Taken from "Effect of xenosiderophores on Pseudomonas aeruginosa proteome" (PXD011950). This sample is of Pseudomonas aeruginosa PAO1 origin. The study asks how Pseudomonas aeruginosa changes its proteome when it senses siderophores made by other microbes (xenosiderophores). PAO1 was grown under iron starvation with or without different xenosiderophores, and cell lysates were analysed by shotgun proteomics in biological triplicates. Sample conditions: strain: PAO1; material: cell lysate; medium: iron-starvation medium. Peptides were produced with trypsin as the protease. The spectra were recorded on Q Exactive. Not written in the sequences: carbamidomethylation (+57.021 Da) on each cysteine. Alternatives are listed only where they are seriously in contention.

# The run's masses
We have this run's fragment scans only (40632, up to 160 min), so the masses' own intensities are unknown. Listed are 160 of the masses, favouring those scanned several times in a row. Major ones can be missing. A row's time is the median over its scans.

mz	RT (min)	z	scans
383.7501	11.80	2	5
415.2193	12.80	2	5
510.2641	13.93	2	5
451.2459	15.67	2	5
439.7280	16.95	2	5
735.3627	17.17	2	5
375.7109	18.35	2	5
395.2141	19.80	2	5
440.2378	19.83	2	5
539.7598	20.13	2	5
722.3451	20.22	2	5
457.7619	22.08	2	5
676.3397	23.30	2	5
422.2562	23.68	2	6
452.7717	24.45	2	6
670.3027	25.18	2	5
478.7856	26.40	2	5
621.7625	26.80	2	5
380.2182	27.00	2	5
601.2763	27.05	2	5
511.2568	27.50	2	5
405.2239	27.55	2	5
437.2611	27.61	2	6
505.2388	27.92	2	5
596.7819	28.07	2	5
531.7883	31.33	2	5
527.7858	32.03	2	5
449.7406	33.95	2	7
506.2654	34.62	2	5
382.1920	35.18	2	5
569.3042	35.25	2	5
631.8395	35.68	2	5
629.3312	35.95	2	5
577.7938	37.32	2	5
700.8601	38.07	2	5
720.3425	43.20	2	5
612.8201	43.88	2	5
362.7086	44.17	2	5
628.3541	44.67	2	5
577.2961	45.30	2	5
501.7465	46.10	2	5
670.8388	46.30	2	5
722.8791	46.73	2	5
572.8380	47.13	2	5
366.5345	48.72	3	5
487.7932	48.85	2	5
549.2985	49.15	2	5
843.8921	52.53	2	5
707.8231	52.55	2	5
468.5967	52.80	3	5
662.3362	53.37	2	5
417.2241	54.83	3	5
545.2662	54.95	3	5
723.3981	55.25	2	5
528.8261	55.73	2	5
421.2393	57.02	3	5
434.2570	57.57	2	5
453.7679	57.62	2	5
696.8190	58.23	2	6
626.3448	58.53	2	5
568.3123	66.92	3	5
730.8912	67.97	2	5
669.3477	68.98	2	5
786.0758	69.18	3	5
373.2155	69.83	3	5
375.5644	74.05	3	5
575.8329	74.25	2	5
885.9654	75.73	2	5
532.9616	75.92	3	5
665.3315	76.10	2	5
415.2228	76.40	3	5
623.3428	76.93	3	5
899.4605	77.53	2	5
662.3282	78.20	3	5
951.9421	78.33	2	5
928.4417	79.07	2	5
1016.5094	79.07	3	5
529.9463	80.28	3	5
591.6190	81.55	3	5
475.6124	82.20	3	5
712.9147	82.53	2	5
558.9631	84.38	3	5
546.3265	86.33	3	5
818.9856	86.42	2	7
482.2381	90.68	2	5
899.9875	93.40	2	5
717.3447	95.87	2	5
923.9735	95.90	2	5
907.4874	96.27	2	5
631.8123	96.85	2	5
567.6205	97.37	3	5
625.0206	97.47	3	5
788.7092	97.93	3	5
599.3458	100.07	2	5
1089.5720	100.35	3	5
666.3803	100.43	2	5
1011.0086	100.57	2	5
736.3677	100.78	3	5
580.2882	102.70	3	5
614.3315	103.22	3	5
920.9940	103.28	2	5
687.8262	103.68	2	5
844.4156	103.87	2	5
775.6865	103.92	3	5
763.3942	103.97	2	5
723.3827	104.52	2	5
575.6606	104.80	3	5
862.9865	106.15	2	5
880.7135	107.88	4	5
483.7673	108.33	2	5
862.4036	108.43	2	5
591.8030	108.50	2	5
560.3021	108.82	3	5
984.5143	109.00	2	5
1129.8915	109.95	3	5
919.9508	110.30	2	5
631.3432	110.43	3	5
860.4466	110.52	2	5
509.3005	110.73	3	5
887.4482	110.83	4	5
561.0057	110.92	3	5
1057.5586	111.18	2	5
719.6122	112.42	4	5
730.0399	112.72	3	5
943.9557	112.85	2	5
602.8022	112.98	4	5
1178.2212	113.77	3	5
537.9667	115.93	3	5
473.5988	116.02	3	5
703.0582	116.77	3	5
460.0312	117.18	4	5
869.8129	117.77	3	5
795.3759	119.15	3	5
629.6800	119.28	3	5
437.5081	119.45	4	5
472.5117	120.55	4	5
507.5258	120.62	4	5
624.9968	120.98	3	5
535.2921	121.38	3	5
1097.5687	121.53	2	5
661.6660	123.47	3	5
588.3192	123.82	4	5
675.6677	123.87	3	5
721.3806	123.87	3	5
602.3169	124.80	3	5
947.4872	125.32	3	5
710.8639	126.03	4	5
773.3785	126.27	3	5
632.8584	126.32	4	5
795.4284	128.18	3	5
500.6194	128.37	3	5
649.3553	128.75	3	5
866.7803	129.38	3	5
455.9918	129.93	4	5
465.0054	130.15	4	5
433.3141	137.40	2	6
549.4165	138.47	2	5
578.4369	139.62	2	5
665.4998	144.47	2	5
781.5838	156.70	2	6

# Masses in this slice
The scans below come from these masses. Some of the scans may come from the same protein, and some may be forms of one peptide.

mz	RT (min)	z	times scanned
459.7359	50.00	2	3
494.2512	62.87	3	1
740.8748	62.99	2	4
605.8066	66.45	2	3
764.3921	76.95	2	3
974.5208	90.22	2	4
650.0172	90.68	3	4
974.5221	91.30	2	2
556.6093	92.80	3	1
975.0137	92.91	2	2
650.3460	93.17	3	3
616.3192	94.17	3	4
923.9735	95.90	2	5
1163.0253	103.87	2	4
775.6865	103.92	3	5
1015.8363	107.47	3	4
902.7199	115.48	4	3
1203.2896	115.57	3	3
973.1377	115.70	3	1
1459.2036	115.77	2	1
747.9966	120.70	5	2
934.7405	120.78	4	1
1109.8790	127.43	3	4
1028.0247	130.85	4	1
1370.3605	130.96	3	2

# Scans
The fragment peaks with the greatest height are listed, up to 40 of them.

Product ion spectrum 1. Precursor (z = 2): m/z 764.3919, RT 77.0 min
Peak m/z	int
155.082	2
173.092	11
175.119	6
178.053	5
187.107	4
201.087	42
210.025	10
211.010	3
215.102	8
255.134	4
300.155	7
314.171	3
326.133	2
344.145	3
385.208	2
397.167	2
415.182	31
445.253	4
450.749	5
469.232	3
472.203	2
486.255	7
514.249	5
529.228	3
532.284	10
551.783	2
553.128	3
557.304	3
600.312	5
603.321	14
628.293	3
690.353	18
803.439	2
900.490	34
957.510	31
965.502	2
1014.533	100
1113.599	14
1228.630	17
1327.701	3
Peak annotations: 155.082: int GP | 173.092: a2 | 175.119: y1 | 187.107: int VD-CO | 201.087: b2 | 215.102: int VD | 300.155: b3 | 314.171: int VDV | 326.133: int EVD-H2O | 344.145: int EVD | 397.167: b4-H2O | 415.182: b4 | 445.253: y4 | 450.749: y9++ | 486.255: a5 | 514.249: b5 | 532.284: y5 | 557.304: y12++ | 603.321: y6 | 628.293: b7 | 690.353: y7 | 803.439: y8 | 900.490: y9 | 957.510: y10 | 1014.533: y11 | 1113.599: y12 | 1228.630: y13 | 1327.701: y14
Assignment: AEVDVGGPLSASGNVR
Confidence in the match: 99%
Also possible: none found

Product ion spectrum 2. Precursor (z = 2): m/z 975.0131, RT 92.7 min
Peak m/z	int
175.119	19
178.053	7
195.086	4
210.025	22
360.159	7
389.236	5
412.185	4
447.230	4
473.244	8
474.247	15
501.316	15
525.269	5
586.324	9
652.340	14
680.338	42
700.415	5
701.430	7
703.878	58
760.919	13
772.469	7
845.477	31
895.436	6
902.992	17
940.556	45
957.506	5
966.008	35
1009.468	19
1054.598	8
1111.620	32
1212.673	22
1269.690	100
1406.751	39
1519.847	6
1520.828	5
Peak annotations: 175.119: y1 | 195.086: int HG | 412.185: b5-H2O | 501.316: y4 | 525.269: b6-H2O | 652.340: a7 | 680.338: b7 | 701.430: y6 | 703.878: y14++ | 772.469: y7 | 845.477: y17++ | 895.436: b10 | 902.992: y18++ | 940.556: y9 | 966.008: precursor-H2O++ | 1009.468: b11 | 1054.598: y10 | 1111.620: y11 | 1212.673: y12 | 1269.690: y13 | 1406.751: y14 | 1519.847: y15
Assignment: GSN[Deamidated]GLLHGTGNPAATVNLVR
Confidence in the match: 98%
Also possible: none found

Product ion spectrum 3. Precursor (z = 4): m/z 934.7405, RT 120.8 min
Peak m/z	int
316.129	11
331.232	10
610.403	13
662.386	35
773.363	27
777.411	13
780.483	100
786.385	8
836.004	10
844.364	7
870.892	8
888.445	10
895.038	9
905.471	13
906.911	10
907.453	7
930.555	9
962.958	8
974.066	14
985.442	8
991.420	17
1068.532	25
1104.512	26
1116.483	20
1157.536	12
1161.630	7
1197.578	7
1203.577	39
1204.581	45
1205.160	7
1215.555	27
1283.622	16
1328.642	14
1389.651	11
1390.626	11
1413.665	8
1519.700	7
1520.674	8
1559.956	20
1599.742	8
Peak annotations: 610.403: y5 | 773.363: b7 | 780.483: y15++ | 836.004: y16-NH3++ | 895.038: y17++ | 930.555: y18++ | 974.066: y19++ | 985.442: b9 | 1116.483: b10 | 1215.555: b11 | 1328.642: b12 | 1559.956: y15
Assignment: KDGETELPDMVISGESTSATQPPGVTTLGKVPLKPR
Confidence in the match: 90%
Also possible: none found

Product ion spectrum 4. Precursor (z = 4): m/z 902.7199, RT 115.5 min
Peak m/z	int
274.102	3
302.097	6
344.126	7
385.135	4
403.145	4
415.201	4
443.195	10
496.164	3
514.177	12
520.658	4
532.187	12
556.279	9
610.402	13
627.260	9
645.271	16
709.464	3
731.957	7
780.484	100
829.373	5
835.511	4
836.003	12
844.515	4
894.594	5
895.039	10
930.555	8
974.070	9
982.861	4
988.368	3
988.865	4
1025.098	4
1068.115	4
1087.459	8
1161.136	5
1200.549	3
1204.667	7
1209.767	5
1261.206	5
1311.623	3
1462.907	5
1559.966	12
Compared with scan 3, the neutral mass is about 128.08 Da lighter. The peaks in common include scan 3's y5, y15, y15++, y17++, y18++ and y19++. Moved by the same mass: that scan's b7 to 645.271 (b6 here), b11 to 1087.459 (b10 here), b12 to 1200.549 (b11 here).
Peak annotations: 274.102: a3 | 302.097: b3 | 344.126: int PDM | 385.135: b4-H2O | 403.145: b4 | 443.195: int PDMV | 514.177: b5-H2O | 520.658: y15+++ | 532.187: b5 | 556.279: int PDMVI | 610.402: y5 | 627.260: b6-H2O | 645.271: b6 | 709.464: y6 | 731.957: y14++ | 780.484: y15++ | 835.511: y16-H2O++ | 836.003: y16-NH3++ | 844.515: y16++ | 894.594: y8 | 895.039: y17++ | 930.555: y18++ | 974.070: y19++ | 1068.115: y21++ | 1087.459: b10 | 1161.136: y23++ | 1200.549: b11 | 1204.667: y24++ | 1209.767: y11 | 1261.206: y25++ | 1462.907: y14 | 1559.966: y15
Assignment: DGETELPDMVISGESTSATQPPGVTTLGKVPLKPR
Confidence in the match: 99%
Also possible: none found

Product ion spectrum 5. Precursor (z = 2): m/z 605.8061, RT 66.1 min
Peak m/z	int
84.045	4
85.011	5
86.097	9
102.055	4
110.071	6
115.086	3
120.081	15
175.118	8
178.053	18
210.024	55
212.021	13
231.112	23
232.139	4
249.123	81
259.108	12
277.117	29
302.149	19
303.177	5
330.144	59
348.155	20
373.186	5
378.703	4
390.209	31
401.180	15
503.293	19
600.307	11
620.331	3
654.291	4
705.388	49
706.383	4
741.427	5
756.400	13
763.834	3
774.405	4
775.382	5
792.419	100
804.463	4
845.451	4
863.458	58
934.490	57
Peak annotations: 84.045: imm(E-H2O) | 86.097: imm(L/I) | 102.055: a1 | 120.081: imm(F) | 175.118: y1 | 232.139: y2 | 249.123: a2 | 259.108: b2-H2O | 277.117: b2 | 303.177: y3 | 330.144: b3-H2O | 348.155: b3 | 373.186: y4-NH3 | 390.209: y4 | 401.180: b4-H2O | 503.293: y5 | 705.388: y7 | 774.405: y8-H2O | 792.419: y8 | 845.451: y9-H2O | 863.458: y9 | 934.490: y10
Assignment: EFAASTTLSAGR
Confidence in the match: 99%
Also possible: none found

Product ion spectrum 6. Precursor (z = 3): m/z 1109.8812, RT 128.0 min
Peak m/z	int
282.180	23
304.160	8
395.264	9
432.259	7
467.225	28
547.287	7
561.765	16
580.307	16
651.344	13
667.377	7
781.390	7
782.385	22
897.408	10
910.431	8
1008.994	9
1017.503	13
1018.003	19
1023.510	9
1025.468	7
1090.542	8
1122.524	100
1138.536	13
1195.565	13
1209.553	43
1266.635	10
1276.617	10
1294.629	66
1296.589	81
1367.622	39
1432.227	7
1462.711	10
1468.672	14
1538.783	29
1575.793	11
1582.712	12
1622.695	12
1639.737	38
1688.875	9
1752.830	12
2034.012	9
Peak annotations: 282.180: int PAL | 304.160: y2 | 395.264: int PALL | 432.259: b4 | 467.225: y3 | 547.287: b5 | 561.765: y9++ | 580.307: y4 | 651.344: y5 | 781.390: b7 | 782.385: y6 | 897.408: y7 | 910.431: b8 | 1008.994: y19-NH3++ | 1017.503: y19++ | 1018.003: y19++ 13C | 1023.510: b9 | 1025.468: y8 | 1122.524: y9 | 1138.536: b10 | 1195.565: b11 | 1209.553: y10 | 1266.635: a12 | 1276.617: b12-H2O | 1294.629: b12 | 1296.589: y11 | 1367.622: y12 | 1462.711: b14 | 1468.672: y13 | 1575.793: b15 | 1582.712: y14 | 1622.695: y15-NH3 | 1639.737: y15 | 1688.875: b16 | 1752.830: y16 | 2034.012: y19
Assignment: GFKVDSFELDGVPALLGNTASSPQDMAIYER
Confidence in the match: 99%
Also possible: none found

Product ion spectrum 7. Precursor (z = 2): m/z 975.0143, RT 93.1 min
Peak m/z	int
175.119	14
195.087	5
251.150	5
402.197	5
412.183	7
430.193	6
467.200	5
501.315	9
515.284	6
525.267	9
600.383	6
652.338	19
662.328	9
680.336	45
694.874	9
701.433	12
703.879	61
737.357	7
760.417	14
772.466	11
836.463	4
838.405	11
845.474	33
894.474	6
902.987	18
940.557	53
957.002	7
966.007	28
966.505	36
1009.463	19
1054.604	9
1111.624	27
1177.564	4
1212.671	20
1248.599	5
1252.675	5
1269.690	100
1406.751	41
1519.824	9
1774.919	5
Same precursor as scan 2 and at about the same time. The peaks in common include that scan's y11, y12, y13, y14, y14++, y15, y17++ and y18++.
Peak annotations: 175.119: y1 | 195.087: int HG | 251.150: int LH | 402.197: a5 | 412.183: b5-H2O | 430.193: b5 | 501.315: y4 | 525.267: b6-H2O | 600.383: y5 | 652.338: a7 | 662.328: b7-H2O | 680.336: b7 | 694.874: y14-H2O++ | 701.433: y6 | 703.879: y14++ | 737.357: b8 | 760.417: y15++ | 772.466: y7 | 836.463: y17-H2O++ | 838.405: b9 | 845.474: y17++ | 894.474: y18-NH3++ | 902.987: y18++ | 940.557: y9 | 966.007: precursor-H2O++ | 966.505: precursor-NH3++ | 1009.463: b11 | 1054.604: y10 | 1111.624: y11 | 1177.564: b13 | 1212.671: y12 | 1248.599: b14 | 1252.675: y13-NH3 | 1269.690: y13 | 1406.751: y14 | 1519.824: y15 | 1774.919: b19
Assignment: GSN[Deamidated]GLLHGTGNPAATVNLVR
Confidence in the match: 99%
Also possible: none found

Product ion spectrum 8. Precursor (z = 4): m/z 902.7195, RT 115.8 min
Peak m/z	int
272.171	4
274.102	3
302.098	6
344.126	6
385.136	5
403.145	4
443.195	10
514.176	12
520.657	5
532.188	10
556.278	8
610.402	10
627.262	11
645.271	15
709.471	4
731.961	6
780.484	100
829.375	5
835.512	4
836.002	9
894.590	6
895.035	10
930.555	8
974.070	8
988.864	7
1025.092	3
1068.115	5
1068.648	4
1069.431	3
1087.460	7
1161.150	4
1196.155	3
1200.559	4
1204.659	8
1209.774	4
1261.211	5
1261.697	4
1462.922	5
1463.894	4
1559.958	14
Same precursor as scan 4 and at about the same time. Shared peaks include scan 4's y15+++, y17++, y18++, y19++, y21++, y23++, y24++ and y25++.
Peak annotations: 272.171: y2 | 274.102: a3 | 302.098: b3 | 344.126: int PDM | 385.136: b4-H2O | 403.145: b4 | 443.195: int PDMV | 514.176: b5-H2O | 520.657: y15+++ | 532.188: b5 | 556.278: int PDMVI | 610.402: y5 | 627.262: b6-H2O | 645.271: b6 | 709.471: y6 | 731.961: y14++ | 780.484: y15++ | 835.512: y16-H2O++ | 836.002: y16-NH3++ | 894.590: y8 | 895.035: y17++ | 930.555: y18++ | 974.070: y19++ | 1068.115: y21++ | 1087.460: b10 | 1161.150: y23++ | 1196.155: y24-NH3++ | 1204.659: y24++ | 1209.774: y11 | 1261.211: y25++ | 1462.922: y14 | 1559.958: y15
Assignment: DGETELPDMVISGESTSATQPPGVTTLGKVPLKPR
Confidence in the match: 99%
Also possible: none found

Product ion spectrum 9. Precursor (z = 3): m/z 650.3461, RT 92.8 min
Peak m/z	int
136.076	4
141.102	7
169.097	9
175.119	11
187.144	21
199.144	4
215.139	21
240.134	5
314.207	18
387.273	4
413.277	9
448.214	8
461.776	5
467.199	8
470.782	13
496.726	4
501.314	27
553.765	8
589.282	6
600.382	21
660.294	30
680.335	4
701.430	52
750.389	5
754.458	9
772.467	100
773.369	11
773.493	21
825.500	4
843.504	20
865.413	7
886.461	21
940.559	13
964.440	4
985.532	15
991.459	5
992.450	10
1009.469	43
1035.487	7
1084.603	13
The same neutral mass as scan 7, in a different charge state and at about the same time. Recurring here: that scan's b7, b11, y1, y4, y5, y6, y7 and y9.
Peak annotations: 141.102: int PA-CO | 169.097: int PA | 175.119: y1 | 240.134: int PAA | 387.273: y3 | 448.214: b10++ | 461.776: y9-H2O++ | 470.782: y9++ | 496.726: b11-NH3++ | 501.314: y4 | 553.765: b12++ | 589.282: b13++ | 600.382: y5 | 680.335: b7 | 701.430: y6 | 754.458: y7-H2O | 772.467: y7 | 773.369: b17-NH3++ | 825.500: y8-H2O | 843.504: y8 | 940.559: y9 | 991.459: b11-H2O | 992.450: b11-NH3 | 1009.469: b11
Assignment: GSN[Deamidated]GLLHGTGNPAATVNLVR
Confidence in the match: 90%
Also possible: none found

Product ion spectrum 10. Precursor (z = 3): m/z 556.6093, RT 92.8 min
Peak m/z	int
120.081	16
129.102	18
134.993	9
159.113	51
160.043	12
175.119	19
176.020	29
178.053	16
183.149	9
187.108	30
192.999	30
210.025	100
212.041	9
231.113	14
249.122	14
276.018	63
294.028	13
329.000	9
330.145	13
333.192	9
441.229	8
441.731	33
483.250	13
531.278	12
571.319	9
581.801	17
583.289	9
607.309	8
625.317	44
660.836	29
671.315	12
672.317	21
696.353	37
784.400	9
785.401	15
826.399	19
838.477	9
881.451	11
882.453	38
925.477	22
Peak annotations: 120.081: imm(F) | 175.119: y1 | 249.122: a2 | 330.145: b3-H2O | 531.278: y9++ | 581.801: y10++ | 625.317: y11++ | 660.836: y12++ | 672.317: y5-NH3 | 696.353: y13++
Assignment: EFAASTTLSAGRWDR
Confidence in the match: 90%
Also possible: none found

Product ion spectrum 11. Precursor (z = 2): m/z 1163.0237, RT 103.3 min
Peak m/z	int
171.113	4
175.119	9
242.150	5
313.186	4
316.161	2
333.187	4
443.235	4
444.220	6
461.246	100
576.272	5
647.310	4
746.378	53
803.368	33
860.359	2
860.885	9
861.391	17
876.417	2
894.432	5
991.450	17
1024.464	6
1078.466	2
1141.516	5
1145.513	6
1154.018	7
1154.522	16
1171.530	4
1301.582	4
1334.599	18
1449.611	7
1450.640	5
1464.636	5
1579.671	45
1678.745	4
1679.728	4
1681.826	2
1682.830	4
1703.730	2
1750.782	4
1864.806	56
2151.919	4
Peak annotations: 171.113: b2 | 175.119: y1 | 242.150: b3 | 313.186: b4 | 316.161: y3-NH3 | 333.187: y3 | 443.235: y4-H2O | 444.220: y4-NH3 | 461.246: y4 | 576.272: y5 | 647.310: y6 | 746.378: y7 | 803.368: y13++ | 860.885: y14++ | 861.391: y14++ 13C | 876.417: b8 | 991.450: b9 | 1024.464: y9 | 1154.018: precursor-H2O++ | 1154.522: b10 | 1171.530: y10 | 1301.582: b11 | 1334.599: y11 | 1449.611: y12 | 1464.636: b12 | 1579.671: b13 | 1678.745: b14 | 1703.730: y14-NH3 | 1864.806: b16
Assignment: AVAAYEDRDYFYDVADQGTR
Confidence in the match: 99%
Also possible: none found

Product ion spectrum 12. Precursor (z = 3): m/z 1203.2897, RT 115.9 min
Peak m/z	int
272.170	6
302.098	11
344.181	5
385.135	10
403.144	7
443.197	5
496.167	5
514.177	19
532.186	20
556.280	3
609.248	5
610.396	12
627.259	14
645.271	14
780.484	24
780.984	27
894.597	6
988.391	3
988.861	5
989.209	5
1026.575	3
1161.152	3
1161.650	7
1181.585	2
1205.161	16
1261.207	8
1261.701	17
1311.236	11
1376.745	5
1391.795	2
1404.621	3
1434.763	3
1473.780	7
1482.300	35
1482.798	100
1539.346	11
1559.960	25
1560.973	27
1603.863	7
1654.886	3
Same neutral mass as scan 8, in a different charge state and at about the same time. Shared peaks include scan 8's b6, y2, y5, y8, y15, y15++, y23++ and y25++.
Peak annotations: 272.170: y2 | 302.098: b3 | 344.181: int TEL | 385.135: b4-H2O | 403.144: b4 | 443.197: int PDMV | 514.177: b5-H2O | 532.186: b5 | 556.280: int PDMVI | 610.396: y5 | 627.259: b6-H2O | 645.271: b6 | 780.484: y15++ | 780.984: y15++ 13C | 894.597: y8 | 988.391: b9 | 1161.152: y23++ | 1161.650: y23++ 13C | 1261.207: y25++ | 1261.701: y25++ 13C | 1473.780: y29-NH3++ | 1482.300: y29++ | 1482.798: y29++ 13C | 1559.960: y15 | 1560.973: y15 13C
Assignment: DGETELPDMVISGESTSATQPPGVTTLGKVPLKPR
Confidence in the match: 90%
Also possible: none found

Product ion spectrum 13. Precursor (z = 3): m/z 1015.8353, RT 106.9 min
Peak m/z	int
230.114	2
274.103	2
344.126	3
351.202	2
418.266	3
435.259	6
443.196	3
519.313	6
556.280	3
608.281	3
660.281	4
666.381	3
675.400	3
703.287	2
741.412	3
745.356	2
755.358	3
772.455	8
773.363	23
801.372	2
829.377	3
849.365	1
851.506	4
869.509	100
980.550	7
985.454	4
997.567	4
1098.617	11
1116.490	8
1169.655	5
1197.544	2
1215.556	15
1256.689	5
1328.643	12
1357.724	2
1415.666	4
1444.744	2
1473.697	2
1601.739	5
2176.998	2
Relative to scan 3, this peptide measures about 690.45 Da lighter. Shared peaks include scan 3's b7, b9, b10, b11 and b12. Moved by the same mass, divided by the ion's charge: scan 3's y15 to 869.509 (y9 here), y15++ to 435.259 (y9++ here).
Peak annotations: 230.114: int TQ | 274.103: int SGE | 344.126: int PDM | 351.202: int PPGV | 418.266: y4 | 435.259: y9++ | 443.196: int PDMV | 519.313: y5 | 556.280: int PDMVI | 608.281: b11++ | 660.281: b6 | 675.400: y7 | 755.358: b7-H2O | 772.455: y8 | 773.363: b7 | 801.372: b15++ | 851.506: y9-H2O | 869.509: y9 | 980.550: y10-NH3 | 985.454: b9 | 997.567: y10 | 1098.617: y11 | 1116.490: b10 | 1169.655: y12 | 1197.544: b11-H2O | 1215.556: b11 | 1256.689: y13 | 1328.643: b12 | 1357.724: y14 | 1415.666: b13 | 1444.744: y15 | 1601.739: b15 | 2176.998: b21
Assignment: KDGETELPDMVISGESTSATQPPGVTTLGK
Confidence in the match: 99%
Also possible: none found

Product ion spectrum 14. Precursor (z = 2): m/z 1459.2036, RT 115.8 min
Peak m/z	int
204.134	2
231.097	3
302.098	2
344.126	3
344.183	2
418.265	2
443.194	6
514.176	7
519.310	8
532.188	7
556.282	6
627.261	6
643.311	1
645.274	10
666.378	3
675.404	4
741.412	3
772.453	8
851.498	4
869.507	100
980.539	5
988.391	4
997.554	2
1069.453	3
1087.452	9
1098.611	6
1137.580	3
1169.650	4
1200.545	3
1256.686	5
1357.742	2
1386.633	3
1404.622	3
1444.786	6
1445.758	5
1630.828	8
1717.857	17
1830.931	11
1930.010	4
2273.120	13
Compared with scan 13, the neutral mass is about 128.09 Da lighter. The peaks in common include scan 13's y7, y8, y9, y10, y11, y12, y13 and y14. Moved by the same mass: that scan's b6 to 532.188 (b5 here), b7 to 645.274 (b6 here), b10 to 988.391 (b9 here), b11 to 1087.452 (b10 here), b12 to 1200.545 (b11 here).
Peak annotations: 204.134: y2 | 231.097: int ET | 302.098: b3 | 344.126: int PDM | 344.183: int TEL | 418.265: y4 | 443.194: int PDMV | 514.176: b5-H2O | 519.310: y5 | 532.188: b5 | 556.282: int PDMVI | 627.261: b6-H2O | 643.311: int PDMVIS | 645.274: b6 | 675.404: y7 | 772.453: y8 | 851.498: y9-H2O | 869.507: y9 | 980.539: y10-NH3 | 988.391: b9 | 997.554: y10 | 1069.453: b10-H2O | 1087.452: b10 | 1098.611: y11 | 1169.650: y12 | 1200.545: b11 | 1256.686: y13 | 1357.742: y14 | 1630.828: y17 | 1717.857: y18 | 1830.931: y19 | 1930.010: y20 | 2273.120: y23
Assignment: DGETELPDMVISGESTSATQPPGVTTLGK
Confidence in the match: 99%
Also possible: none found

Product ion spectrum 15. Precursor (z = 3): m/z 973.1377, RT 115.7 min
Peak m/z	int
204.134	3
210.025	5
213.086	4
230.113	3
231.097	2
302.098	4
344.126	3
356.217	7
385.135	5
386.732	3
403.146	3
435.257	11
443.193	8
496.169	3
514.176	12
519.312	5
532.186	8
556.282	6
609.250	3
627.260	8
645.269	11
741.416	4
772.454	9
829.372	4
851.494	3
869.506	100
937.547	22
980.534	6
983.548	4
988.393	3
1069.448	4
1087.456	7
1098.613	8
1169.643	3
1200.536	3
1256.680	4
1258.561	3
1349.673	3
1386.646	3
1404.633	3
The same neutral mass as scan 14, in a different charge state and at about the same time. Shared peaks include scan 14's b11, y2, y5, y8, y9, y11, y12 and y13.
Peak annotations: 204.134: y2 | 213.086: int PD | 230.113: int TQ | 231.097: int ET | 302.098: b3 | 344.126: int PDM | 385.135: b4-H2O | 386.732: y8++ | 403.146: b4 | 435.257: y9++ | 443.193: int PDMV | 514.176: b5-H2O | 519.312: y5 | 532.186: b5 | 556.282: int PDMVI | 627.260: b6-H2O | 645.269: b6 | 772.454: y8 | 851.494: y9-H2O | 869.506: y9 | 980.534: y10-NH3 | 988.393: b9 | 1069.448: b10-H2O | 1087.456: b10 | 1098.613: y11 | 1169.643: y12 | 1200.536: b11 | 1256.680: y13
Assignment: DGETELPDMVISGESTSATQPPGVTTLGK
Confidence in the match: 99%
Also possible: none found

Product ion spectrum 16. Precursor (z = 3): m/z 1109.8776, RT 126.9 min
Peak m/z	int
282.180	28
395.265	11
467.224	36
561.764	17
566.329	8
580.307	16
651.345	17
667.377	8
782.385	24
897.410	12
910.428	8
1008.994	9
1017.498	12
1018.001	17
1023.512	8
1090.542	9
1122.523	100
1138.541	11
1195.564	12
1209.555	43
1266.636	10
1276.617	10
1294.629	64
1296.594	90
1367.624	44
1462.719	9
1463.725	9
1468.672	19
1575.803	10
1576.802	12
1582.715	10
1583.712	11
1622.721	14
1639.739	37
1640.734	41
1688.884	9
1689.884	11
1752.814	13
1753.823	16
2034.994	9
The same precursor as scan 6. Shared peaks include scan 6's y10, y11, y12, y13, y14, y15, y16 and y19++.
Peak annotations: 282.180: int PAL | 395.265: int PALL | 467.224: y3 | 561.764: y9++ | 566.329: int PALLGN | 580.307: y4 | 651.345: y5 | 782.385: y6 | 897.410: y7 | 910.428: b8 | 1008.994: y19-NH3++ | 1017.498: y19++ | 1018.001: y19++ 13C | 1023.512: b9 | 1122.523: y9 | 1138.541: b10 | 1195.564: b11 | 1209.555: y10 | 1266.636: a12 | 1276.617: b12-H2O | 1294.629: b12 | 1296.594: y11 | 1367.624: y12 | 1462.719: b14 | 1463.725: b14 13C | 1468.672: y13 | 1575.803: b15 | 1576.802: b15 13C | 1582.715: y14 | 1583.712: y14 13C | 1622.721: y15-NH3 | 1639.739: y15 | 1640.734: y15 13C | 1688.884: b16 | 1689.884: b16 13C | 1752.814: y16 | 1753.823: y16 13C
Assignment: GFKVDSFELDGVPALLGNTASSPQDMAIYER
Confidence in the match: 99%
Also possible: none found

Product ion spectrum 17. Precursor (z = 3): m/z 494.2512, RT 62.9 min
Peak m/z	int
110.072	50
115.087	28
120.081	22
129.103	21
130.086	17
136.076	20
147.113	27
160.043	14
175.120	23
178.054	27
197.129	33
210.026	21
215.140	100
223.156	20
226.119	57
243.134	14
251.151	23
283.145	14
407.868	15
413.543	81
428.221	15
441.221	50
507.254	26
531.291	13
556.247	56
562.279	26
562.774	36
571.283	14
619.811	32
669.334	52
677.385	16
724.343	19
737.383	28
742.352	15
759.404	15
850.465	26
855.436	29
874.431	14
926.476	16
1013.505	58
Peak annotations: 110.072: imm(H) | 175.120: y1 | 215.140: a2 | 226.119: int PQ | 243.134: b2 | 413.543: y11+++ | 428.221: y7++ | 441.221: y3 | 507.254: y9++ | 556.247: y4 | 562.279: y10-H2O++ | 562.774: y10-NH3++ | 571.283: y10++ | 619.811: y11++ | 669.334: y5 | 855.436: y7 | 926.476: y8 | 1013.505: y9
Assignment: ELPQSASVIDHER
Confidence in the match: 99%
Also possible: none found

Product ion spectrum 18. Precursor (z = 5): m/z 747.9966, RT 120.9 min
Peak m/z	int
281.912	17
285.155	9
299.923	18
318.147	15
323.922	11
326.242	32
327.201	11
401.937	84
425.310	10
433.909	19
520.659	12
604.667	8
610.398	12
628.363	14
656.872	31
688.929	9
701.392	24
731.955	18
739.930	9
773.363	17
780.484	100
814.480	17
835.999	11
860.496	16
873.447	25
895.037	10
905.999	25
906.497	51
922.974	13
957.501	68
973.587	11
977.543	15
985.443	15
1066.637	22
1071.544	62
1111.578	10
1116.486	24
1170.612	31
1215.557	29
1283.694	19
The same neutral mass as scan 3, at another charge and at about the same time. The peaks in common include that scan's b7, b9, b10, b11, y5, y15++ and y17++.
Peak annotations: 520.659: y15+++ | 610.398: y5 | 731.955: y14++ | 773.363: b7 | 780.484: y15++ | 835.999: y16-NH3++ | 895.037: y17++ | 985.443: b9 | 1116.486: b10 | 1215.557: b11
Assignment: KDGETELPDMVISGESTSATQPPGVTTLGKVPLKPR
Confidence in the match: 60%
Also possible: none found

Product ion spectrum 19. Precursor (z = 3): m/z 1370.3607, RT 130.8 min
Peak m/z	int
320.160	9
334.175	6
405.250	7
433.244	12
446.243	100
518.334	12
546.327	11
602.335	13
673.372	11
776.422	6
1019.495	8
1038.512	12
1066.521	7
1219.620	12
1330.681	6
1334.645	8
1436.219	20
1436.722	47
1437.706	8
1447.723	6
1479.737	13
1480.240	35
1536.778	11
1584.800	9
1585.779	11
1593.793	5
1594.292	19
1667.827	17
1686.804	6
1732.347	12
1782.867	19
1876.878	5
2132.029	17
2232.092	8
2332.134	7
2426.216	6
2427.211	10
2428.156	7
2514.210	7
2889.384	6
Peak annotations: 320.160: int YGV | 334.175: int LYG | 433.244: int LYGV | 446.243: y4 | 518.334: a5 | 546.327: b5 | 602.335: y6 | 673.372: y7 | 776.422: b7 | 1019.495: y10 | 1038.512: b9 | 1066.521: y20++ | 1219.620: y12 | 1334.645: y13 | 1436.219: y27++ | 1436.722: b26-H2O++ | 1447.723: y14 | 1479.737: y28++ | 1480.240: b27-H2O++ | 1536.778: b28-H2O++ | 1584.800: y15 | 1593.793: y30++ | 1594.292: y30++ 13C | 1782.867: b33++ | 2132.029: y20 | 2332.134: y22 | 2427.211: y23-H2O | 2428.156: y23-NH3
Assignment: LLYGVTEFDLSPDTLLTVGAQYQHIDSITNMAGVPMAK
Confidence in the match: 90%
Also possible: none found

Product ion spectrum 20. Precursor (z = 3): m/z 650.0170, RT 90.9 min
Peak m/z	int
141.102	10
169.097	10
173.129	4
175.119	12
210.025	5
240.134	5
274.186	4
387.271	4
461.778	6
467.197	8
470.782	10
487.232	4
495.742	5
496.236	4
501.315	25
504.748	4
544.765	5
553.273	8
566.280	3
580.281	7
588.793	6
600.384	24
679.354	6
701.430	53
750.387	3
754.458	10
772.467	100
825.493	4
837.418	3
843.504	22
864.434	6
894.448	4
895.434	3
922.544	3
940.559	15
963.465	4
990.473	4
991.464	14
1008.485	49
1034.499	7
Against scan 2, the neutral mass is about 0.98 Da lighter. The peaks in common include scan 2's y1, y4, y6, y7 and y9. Moved by the same mass: scan 2's b7 to 679.354, b10 to 894.448, b11 to 1008.485.
Peak annotations: 141.102: int PA-CO | 169.097: int PA | 175.119: y1 | 240.134: int PAA | 274.186: y2 | 387.271: y3 | 461.778: y9-H2O++ | 470.782: y9++ | 495.742: b11-H2O++ | 496.236: b11-NH3++ | 501.315: y4 | 504.748: b11++ | 544.765: b12-NH3++ | 553.273: b12++ | 580.281: b13-NH3++ | 588.793: b13++ | 600.384: y5 | 679.354: b7 | 701.430: y6 | 754.458: y7-H2O | 772.467: y7 | 825.493: y8-H2O | 837.418: b9 | 843.504: y8 | 894.448: b10 | 922.544: y9-H2O | 940.559: y9 | 990.473: b11-H2O | 991.464: b11-NH3 | 1008.485: b11
Assignment: GSNGLLHGTGNPAATVNLVR
Confidence in the match: 99%
Also possible: none found

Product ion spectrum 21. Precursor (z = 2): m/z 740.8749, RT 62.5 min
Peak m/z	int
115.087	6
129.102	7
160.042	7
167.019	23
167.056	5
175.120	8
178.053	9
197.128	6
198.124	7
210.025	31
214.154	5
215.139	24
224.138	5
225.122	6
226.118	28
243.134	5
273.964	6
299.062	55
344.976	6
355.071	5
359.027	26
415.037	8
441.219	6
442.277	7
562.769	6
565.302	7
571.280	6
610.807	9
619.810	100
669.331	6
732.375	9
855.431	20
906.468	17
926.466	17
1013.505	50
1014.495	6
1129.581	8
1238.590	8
The same neutral mass as scan 17, at another charge and at about the same time. The peaks in common include that scan's y1, y3, y5, y7, y8, y9, y10++ and y11++.
Peak annotations: 175.120: y1 | 198.124: int PQ-CO | 215.139: a2 | 225.122: b2-H2O | 226.118: int PQ | 243.134: b2 | 441.219: y3 | 562.769: y10-NH3++ | 571.280: y10++ | 610.807: y11-H2O++ | 619.810: y11++ | 669.331: y5 | 855.431: y7 | 926.466: y8 | 1013.505: y9 | 1238.590: y11
Assignment: ELPQSASVIDHER
Confidence in the match: 99%
Also possible: none found

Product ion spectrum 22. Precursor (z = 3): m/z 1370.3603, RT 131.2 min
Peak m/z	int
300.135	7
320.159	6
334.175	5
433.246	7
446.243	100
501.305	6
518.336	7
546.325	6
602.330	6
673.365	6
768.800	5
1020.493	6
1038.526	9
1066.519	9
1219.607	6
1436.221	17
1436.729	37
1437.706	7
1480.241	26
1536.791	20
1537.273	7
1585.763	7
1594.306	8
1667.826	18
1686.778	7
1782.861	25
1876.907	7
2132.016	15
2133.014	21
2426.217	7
Same precursor as scan 19 and at about the same time. Recurring here: that scan's b33++, y4, y6, y7, y12, y20, y20++ and y27++.
Peak annotations: 300.135: int PMA | 320.159: int YGV | 334.175: int LYG | 433.246: int LYGV | 446.243: y4 | 546.325: b5 | 602.330: y6 | 673.365: y7 | 1020.493: b9-H2O | 1038.526: b9 | 1066.519: y20++ | 1219.607: y12 | 1436.221: y27++ | 1436.729: b26-H2O++ | 1480.241: b27-H2O++ | 1536.791: b28-H2O++ | 1537.273: b28-NH3++ | 1782.861: b33++ | 2132.016: y20 | 2133.014: y20 13C
Assignment: LLYGVTEFDLSPDTLLTVGAQYQHIDSITNMAGVPMAK
Confidence in the match: 60%
Also possible: none found

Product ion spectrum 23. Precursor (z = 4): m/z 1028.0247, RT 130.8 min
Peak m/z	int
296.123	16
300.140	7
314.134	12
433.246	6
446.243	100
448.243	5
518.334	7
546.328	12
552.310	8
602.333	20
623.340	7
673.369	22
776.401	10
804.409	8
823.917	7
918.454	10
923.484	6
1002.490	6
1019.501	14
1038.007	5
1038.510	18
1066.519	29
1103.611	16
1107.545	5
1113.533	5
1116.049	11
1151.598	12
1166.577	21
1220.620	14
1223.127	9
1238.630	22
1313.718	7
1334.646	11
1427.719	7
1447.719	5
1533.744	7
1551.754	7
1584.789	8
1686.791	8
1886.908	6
The same neutral mass as scan 19, in a different charge state and at about the same time. The peaks in common include scan 19's y4, y6, y7, y10, y13, y14, y15 and y20++.
Peak annotations: 296.123: int PDT-H2O | 300.140: int PMA | 314.134: int PDT | 433.246: int LYGV | 446.243: y4 | 518.334: a5 | 546.328: b5 | 602.333: y6 | 673.369: y7 | 804.409: y8 | 918.454: y9 | 923.484: b8 | 1002.490: y18++ | 1019.501: y10 | 1038.007: y19++ | 1038.510: b9 | 1066.519: y20++ | 1107.545: y21-NH3++ | 1116.049: y21++ | 1151.598: b10 | 1166.577: y22++ | 1220.620: b11-H2O | 1223.127: y23++ | 1238.630: b11 | 1334.646: y13 | 1427.719: y27-NH3++ | 1447.719: y14 | 1533.744: b14-H2O | 1551.754: b14 | 1584.789: y15
Assignment: LLYGVTEFDLSPDTLLTVGAQYQHIDSITNMAGVPMAK
Confidence in the match: 99%
Also possible: none found

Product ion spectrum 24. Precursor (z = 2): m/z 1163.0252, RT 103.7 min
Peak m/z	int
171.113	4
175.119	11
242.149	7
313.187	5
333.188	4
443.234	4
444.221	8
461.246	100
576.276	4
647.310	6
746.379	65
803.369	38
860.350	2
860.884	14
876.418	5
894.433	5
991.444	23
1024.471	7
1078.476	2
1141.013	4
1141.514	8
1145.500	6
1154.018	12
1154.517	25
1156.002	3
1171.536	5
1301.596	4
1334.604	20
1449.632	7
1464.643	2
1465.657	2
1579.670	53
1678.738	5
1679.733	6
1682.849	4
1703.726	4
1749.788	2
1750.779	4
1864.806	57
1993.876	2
The same precursor as scan 11 and at about the same time. Recurring here: scan 11's y6, y7, y9, y10, y11, y12, y13++ and y14++.
Peak annotations: 171.113: b2 | 175.119: y1 | 242.149: b3 | 313.187: b4 | 333.188: y3 | 443.234: y4-H2O | 444.221: y4-NH3 | 461.246: y4 | 576.276: y5 | 647.310: y6 | 746.379: y7 | 803.369: y13++ | 860.884: y14++ | 876.418: b8 | 991.444: b9 | 1024.471: y9 | 1154.018: precursor-H2O++ | 1154.517: b10 | 1171.536: y10 | 1334.604: y11 | 1449.632: y12 | 1464.643: b12 | 1465.657: b12 13C | 1579.670: b13 | 1678.738: b14 | 1679.733: b14 13C | 1703.726: y14-NH3 | 1749.788: b15 | 1750.779: b15 13C | 1864.806: b16
Assignment: AVAAYEDRDYFYDVADQGTR
Confidence in the match: 99%
Also possible: none found

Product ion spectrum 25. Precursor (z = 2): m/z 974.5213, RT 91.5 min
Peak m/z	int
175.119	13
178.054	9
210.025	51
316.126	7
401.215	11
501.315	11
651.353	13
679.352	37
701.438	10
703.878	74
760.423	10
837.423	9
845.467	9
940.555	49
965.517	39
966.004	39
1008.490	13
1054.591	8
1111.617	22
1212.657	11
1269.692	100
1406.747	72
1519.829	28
The same neutral mass as scan 20, in a different charge state. The peaks in common include scan 20's b7, b9, b11, y1, y4, y6 and y9.
Peak annotations: 175.119: y1 | 316.126: b4 | 501.315: y4 | 651.353: a7 | 679.352: b7 | 701.438: y6 | 703.878: y14++ | 760.423: y15++ | 837.423: b9 | 845.467: y17++ | 940.555: y9 | 965.517: precursor-H2O++ | 966.004: precursor-NH3++ | 1008.490: b11 | 1054.591: y10 | 1111.617: y11 | 1212.657: y12 | 1269.692: y13 | 1406.747: y14 | 1519.829: y15
Assignment: GSNGLLHGTGNPAATVNLVR
Confidence in the match: 99%
Also possible: none found

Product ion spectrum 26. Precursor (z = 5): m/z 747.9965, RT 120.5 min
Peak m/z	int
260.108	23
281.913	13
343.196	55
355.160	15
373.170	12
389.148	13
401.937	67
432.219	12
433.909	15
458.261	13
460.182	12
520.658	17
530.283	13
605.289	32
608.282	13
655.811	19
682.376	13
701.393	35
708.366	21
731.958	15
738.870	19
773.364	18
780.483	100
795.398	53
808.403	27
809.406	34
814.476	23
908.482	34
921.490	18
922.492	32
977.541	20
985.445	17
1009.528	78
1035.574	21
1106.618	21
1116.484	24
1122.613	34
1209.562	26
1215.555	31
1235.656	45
Same neutral mass as scan 3, in a different charge state and at about the same time. Shared peaks include that scan's b7, b9, b10, b11 and y15++.
Peak annotations: 520.658: y15+++ | 608.282: b11++ | 655.811: b12-H2O++ | 731.958: y14++ | 773.364: b7 | 780.483: y15++ | 985.445: b9 | 1116.484: b10 | 1215.555: b11
Assignment: KDGETELPDMVISGESTSATQPPGVTTLGKVPLKPR
Confidence in the match: 60%
Also possible: none found

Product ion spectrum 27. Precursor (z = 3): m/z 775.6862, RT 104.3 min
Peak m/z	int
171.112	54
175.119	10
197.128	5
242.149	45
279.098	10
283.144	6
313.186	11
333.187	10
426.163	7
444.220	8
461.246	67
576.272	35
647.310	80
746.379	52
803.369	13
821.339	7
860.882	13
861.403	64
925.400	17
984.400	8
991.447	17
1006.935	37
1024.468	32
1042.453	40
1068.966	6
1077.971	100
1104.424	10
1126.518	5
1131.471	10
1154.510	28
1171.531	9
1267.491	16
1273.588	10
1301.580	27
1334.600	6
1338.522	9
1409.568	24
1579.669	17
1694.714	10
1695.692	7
The same neutral mass as scan 24, in a different charge state. The peaks in common include scan 24's y5, y6, y7, y9, y10, y11, y13++ and y14++.
Peak annotations: 171.112: b2 | 175.119: y1 | 242.149: b3 | 279.098: int DY | 313.186: b4 | 333.187: y3 | 426.163: int DYF | 444.220: y4-NH3 | 461.246: y4 | 576.272: y5 | 647.310: y6 | 746.379: y7 | 803.369: y13++ | 860.882: y14++ | 861.403: y8 | 925.400: y15++ | 991.447: b9 | 1006.935: y16++ | 1024.468: y9 | 1042.453: y17++ | 1068.966: y18-H2O++ | 1077.971: y18++ | 1126.518: a10 | 1154.510: b10 | 1171.531: y10 | 1273.588: a11 | 1301.580: b11 | 1334.600: y11 | 1579.669: b13
Assignment: AVAAYEDRDYFYDVADQGTR
Confidence in the match: 99%
Also possible: none found

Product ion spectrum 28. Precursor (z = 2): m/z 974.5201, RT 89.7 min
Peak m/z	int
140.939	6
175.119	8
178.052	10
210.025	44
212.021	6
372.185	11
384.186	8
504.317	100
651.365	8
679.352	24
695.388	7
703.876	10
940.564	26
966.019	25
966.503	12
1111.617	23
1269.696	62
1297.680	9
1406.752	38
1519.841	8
Same precursor as scan 25, but 2 min earlier. The peaks in common include scan 25's b7, y1, y9, y11, y13, y14, y14++ and y15.
Peak annotations: 175.119: y1 | 372.185: int SNGL | 679.352: b7 | 703.876: y14++ | 940.564: y9 | 966.019: precursor-NH3++ | 1111.617: y11 | 1269.696: y13 | 1406.752: y14 | 1519.841: y15
Assignment: GSNGLLHGTGNPAATVNLVR
Confidence in the match: 90%
Also possible: none found

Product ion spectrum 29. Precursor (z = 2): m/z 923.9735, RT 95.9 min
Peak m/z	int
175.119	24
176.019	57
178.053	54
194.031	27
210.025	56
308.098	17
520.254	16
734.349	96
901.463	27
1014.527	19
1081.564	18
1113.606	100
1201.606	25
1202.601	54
Compared with scan 1, this peptide measures about 319.16 Da heavier. The peaks in common include scan 1's y1, y11 and y12. Moved by the same mass: scan 1's b2 to 520.254 (b4 here), b4 to 734.349 (b6 here).
Peak annotations: 175.119: y1 | 520.254: b4 | 734.349: b6 | 1014.527: y11 | 1113.606: y12
Assignment: YRAEVDVGGPLSASGNVR
Confidence in the match: 60%
Also possible: none found

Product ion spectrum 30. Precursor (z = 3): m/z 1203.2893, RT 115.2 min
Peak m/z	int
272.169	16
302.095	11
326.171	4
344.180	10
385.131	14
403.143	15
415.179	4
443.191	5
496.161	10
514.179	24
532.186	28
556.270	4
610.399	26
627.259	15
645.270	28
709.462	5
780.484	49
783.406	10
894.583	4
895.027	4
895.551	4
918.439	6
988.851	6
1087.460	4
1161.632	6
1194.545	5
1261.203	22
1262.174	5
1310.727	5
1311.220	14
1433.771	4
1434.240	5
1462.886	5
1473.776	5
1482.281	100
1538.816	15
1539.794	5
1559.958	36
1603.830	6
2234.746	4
The same precursor as scan 12. The peaks in common include scan 12's b6, y2, y5, y8, y15, y15++, y25++ and y29++.
Peak annotations: 272.169: y2 | 302.095: b3 | 326.171: int LPD | 344.180: int TEL | 385.131: b4-H2O | 403.143: b4 | 443.191: int PDMV | 514.179: b5-H2O | 532.186: b5 | 610.399: y5 | 627.259: b6-H2O | 645.270: b6 | 709.462: y6 | 780.484: y15++ | 894.583: y8 | 895.027: y17++ | 1087.460: b10 | 1261.203: y25++ | 1310.727: y26++ | 1311.220: y26++ 13C | 1433.771: y28++ | 1462.886: y14 | 1473.776: y29-NH3++ | 1482.281: y29++ | 1538.816: y30++ | 1559.958: y15
Assignment: DGETELPDMVISGESTSATQPPGVTTLGKVPLKPR
Confidence in the match: 90%
Also possible: none found

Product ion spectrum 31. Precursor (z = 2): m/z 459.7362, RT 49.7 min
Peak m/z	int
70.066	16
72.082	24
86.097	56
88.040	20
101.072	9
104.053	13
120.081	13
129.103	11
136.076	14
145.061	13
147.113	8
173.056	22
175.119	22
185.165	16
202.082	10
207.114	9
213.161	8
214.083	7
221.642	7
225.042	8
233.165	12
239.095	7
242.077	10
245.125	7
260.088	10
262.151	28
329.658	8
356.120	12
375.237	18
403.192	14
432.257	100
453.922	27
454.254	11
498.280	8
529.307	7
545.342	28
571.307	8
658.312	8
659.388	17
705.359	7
Peak annotations: 86.097: imm(L/I) | 88.040: a1 | 145.061: a2 | 173.056: b2 | 175.119: y1 | 202.082: int SN | 242.077: b3-H2O | 245.125: y2-NH3 | 260.088: b3 | 262.151: y2 | 356.120: b4-H2O | 375.237: y3 | 432.257: y4 | 545.342: y5 | 659.388: y6
Assignment: DGSNLGLSR
Confidence in the match: 99%
Also possible: none found

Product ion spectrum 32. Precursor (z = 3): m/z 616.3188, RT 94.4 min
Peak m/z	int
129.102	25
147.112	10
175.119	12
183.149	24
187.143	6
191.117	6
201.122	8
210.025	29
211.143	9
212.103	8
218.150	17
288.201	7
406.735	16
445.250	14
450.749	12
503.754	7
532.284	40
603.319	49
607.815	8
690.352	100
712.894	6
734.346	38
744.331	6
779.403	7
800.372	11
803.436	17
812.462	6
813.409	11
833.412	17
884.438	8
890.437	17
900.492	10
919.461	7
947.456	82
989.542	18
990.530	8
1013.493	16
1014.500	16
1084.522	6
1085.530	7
Compared with scan 1, the neutral mass is about 319.17 Da heavier. Shared peaks include that scan's y1, y4, y5, y6, y7, y8, y9 and y9++. Shifted by that mass: that scan's b4 to 734.346 (b6 here), b5 to 833.412 (b7 here), b7 to 947.456 (b9 here).
Peak annotations: 175.119: y1 | 183.149: int PL-CO | 201.122: int LS | 211.143: int PL | 212.103: int GGP | 445.250: y4 | 450.749: y9++ | 532.284: y5 | 603.319: y6 | 690.352: y7 | 734.346: b6 | 803.436: y8 | 833.412: b7 | 890.437: b8 | 900.492: y9 | 919.461: a9 | 947.456: b9
Assignment: YRAEVDVGGPLSASGNVR
Confidence in the match: 99%
Also possible: none found

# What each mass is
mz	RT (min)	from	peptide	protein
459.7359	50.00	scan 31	DGSNLGLSR	fptA
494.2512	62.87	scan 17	ELPQSASVIDHER	fptA
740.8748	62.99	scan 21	ELPQSASVIDHER	fptA
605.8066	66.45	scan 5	EFAASTTLSAGR	fptA
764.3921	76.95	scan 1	AEVDVGGPLSASGNVR	fptA
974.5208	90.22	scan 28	GSNGLLHGTGNPAATVNLVR	fptA
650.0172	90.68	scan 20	GSNGLLHGTGNPAATVNLVR	fptA
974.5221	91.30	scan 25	GSNGLLHGTGNPAATVNLVR	fptA
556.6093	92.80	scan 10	EFAASTTLSAGRWDR	fptA
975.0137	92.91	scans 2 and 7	GSN[Deamidated]GLLHGTGNPAATVNLVR	fptA
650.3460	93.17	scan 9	GSN[Deamidated]GLLHGTGNPAATVNLVR	fptA
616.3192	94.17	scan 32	YRAEVDVGGPLSASGNVR	fptA
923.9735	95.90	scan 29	YRAEVDVGGPLSASGNVR (uncertain)	fptA, if the peptide is right
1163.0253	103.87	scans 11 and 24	AVAAYEDRDYFYDVADQGTR	fptA
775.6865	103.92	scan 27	AVAAYEDRDYFYDVADQGTR	fptA
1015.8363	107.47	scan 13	KDGETELPDMVISGESTSATQPPGVTTLGK	fptA
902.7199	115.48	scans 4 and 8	DGETELPDMVISGESTSATQPPGVTTLGKVPLKPR	fptA
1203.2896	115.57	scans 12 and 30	DGETELPDMVISGESTSATQPPGVTTLGKVPLKPR	fptA
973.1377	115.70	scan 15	DGETELPDMVISGESTSATQPPGVTTLGK	fptA
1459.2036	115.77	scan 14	DGETELPDMVISGESTSATQPPGVTTLGK	fptA
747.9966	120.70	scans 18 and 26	KDGETELPDMVISGESTSATQPPGVTTLGKVPLKPR (uncertain)	fptA, if the peptide is right
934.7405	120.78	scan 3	KDGETELPDMVISGESTSATQPPGVTTLGKVPLKPR	fptA
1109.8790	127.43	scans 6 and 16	GFKVDSFELDGVPALLGNTASSPQDMAIYER	fptA
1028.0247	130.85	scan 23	LLYGVTEFDLSPDTLLTVGAQYQHIDSITNMAGVPMAK	fptA
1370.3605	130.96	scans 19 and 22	LLYGVTEFDLSPDTLLTVGAQYQHIDSITNMAGVPMAK	fptA

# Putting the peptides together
- Scans 1, 2, 3, 4, 5, 6, 7, 8, 9, 10, 11, 12, 13, 14, 15, 16, 17, 19, 20, 21, 23, 24, 25, 27, 28, 30, 31 and 32: 14 peptides of Fe(3+)-pyochelin receptor (fptA, P42512). These scans cover residues 42-90, 125-155, 161-180, 186-218 and 221-287 of its 720 residues. Scans 18, 22, 26 and 29 may belong here too.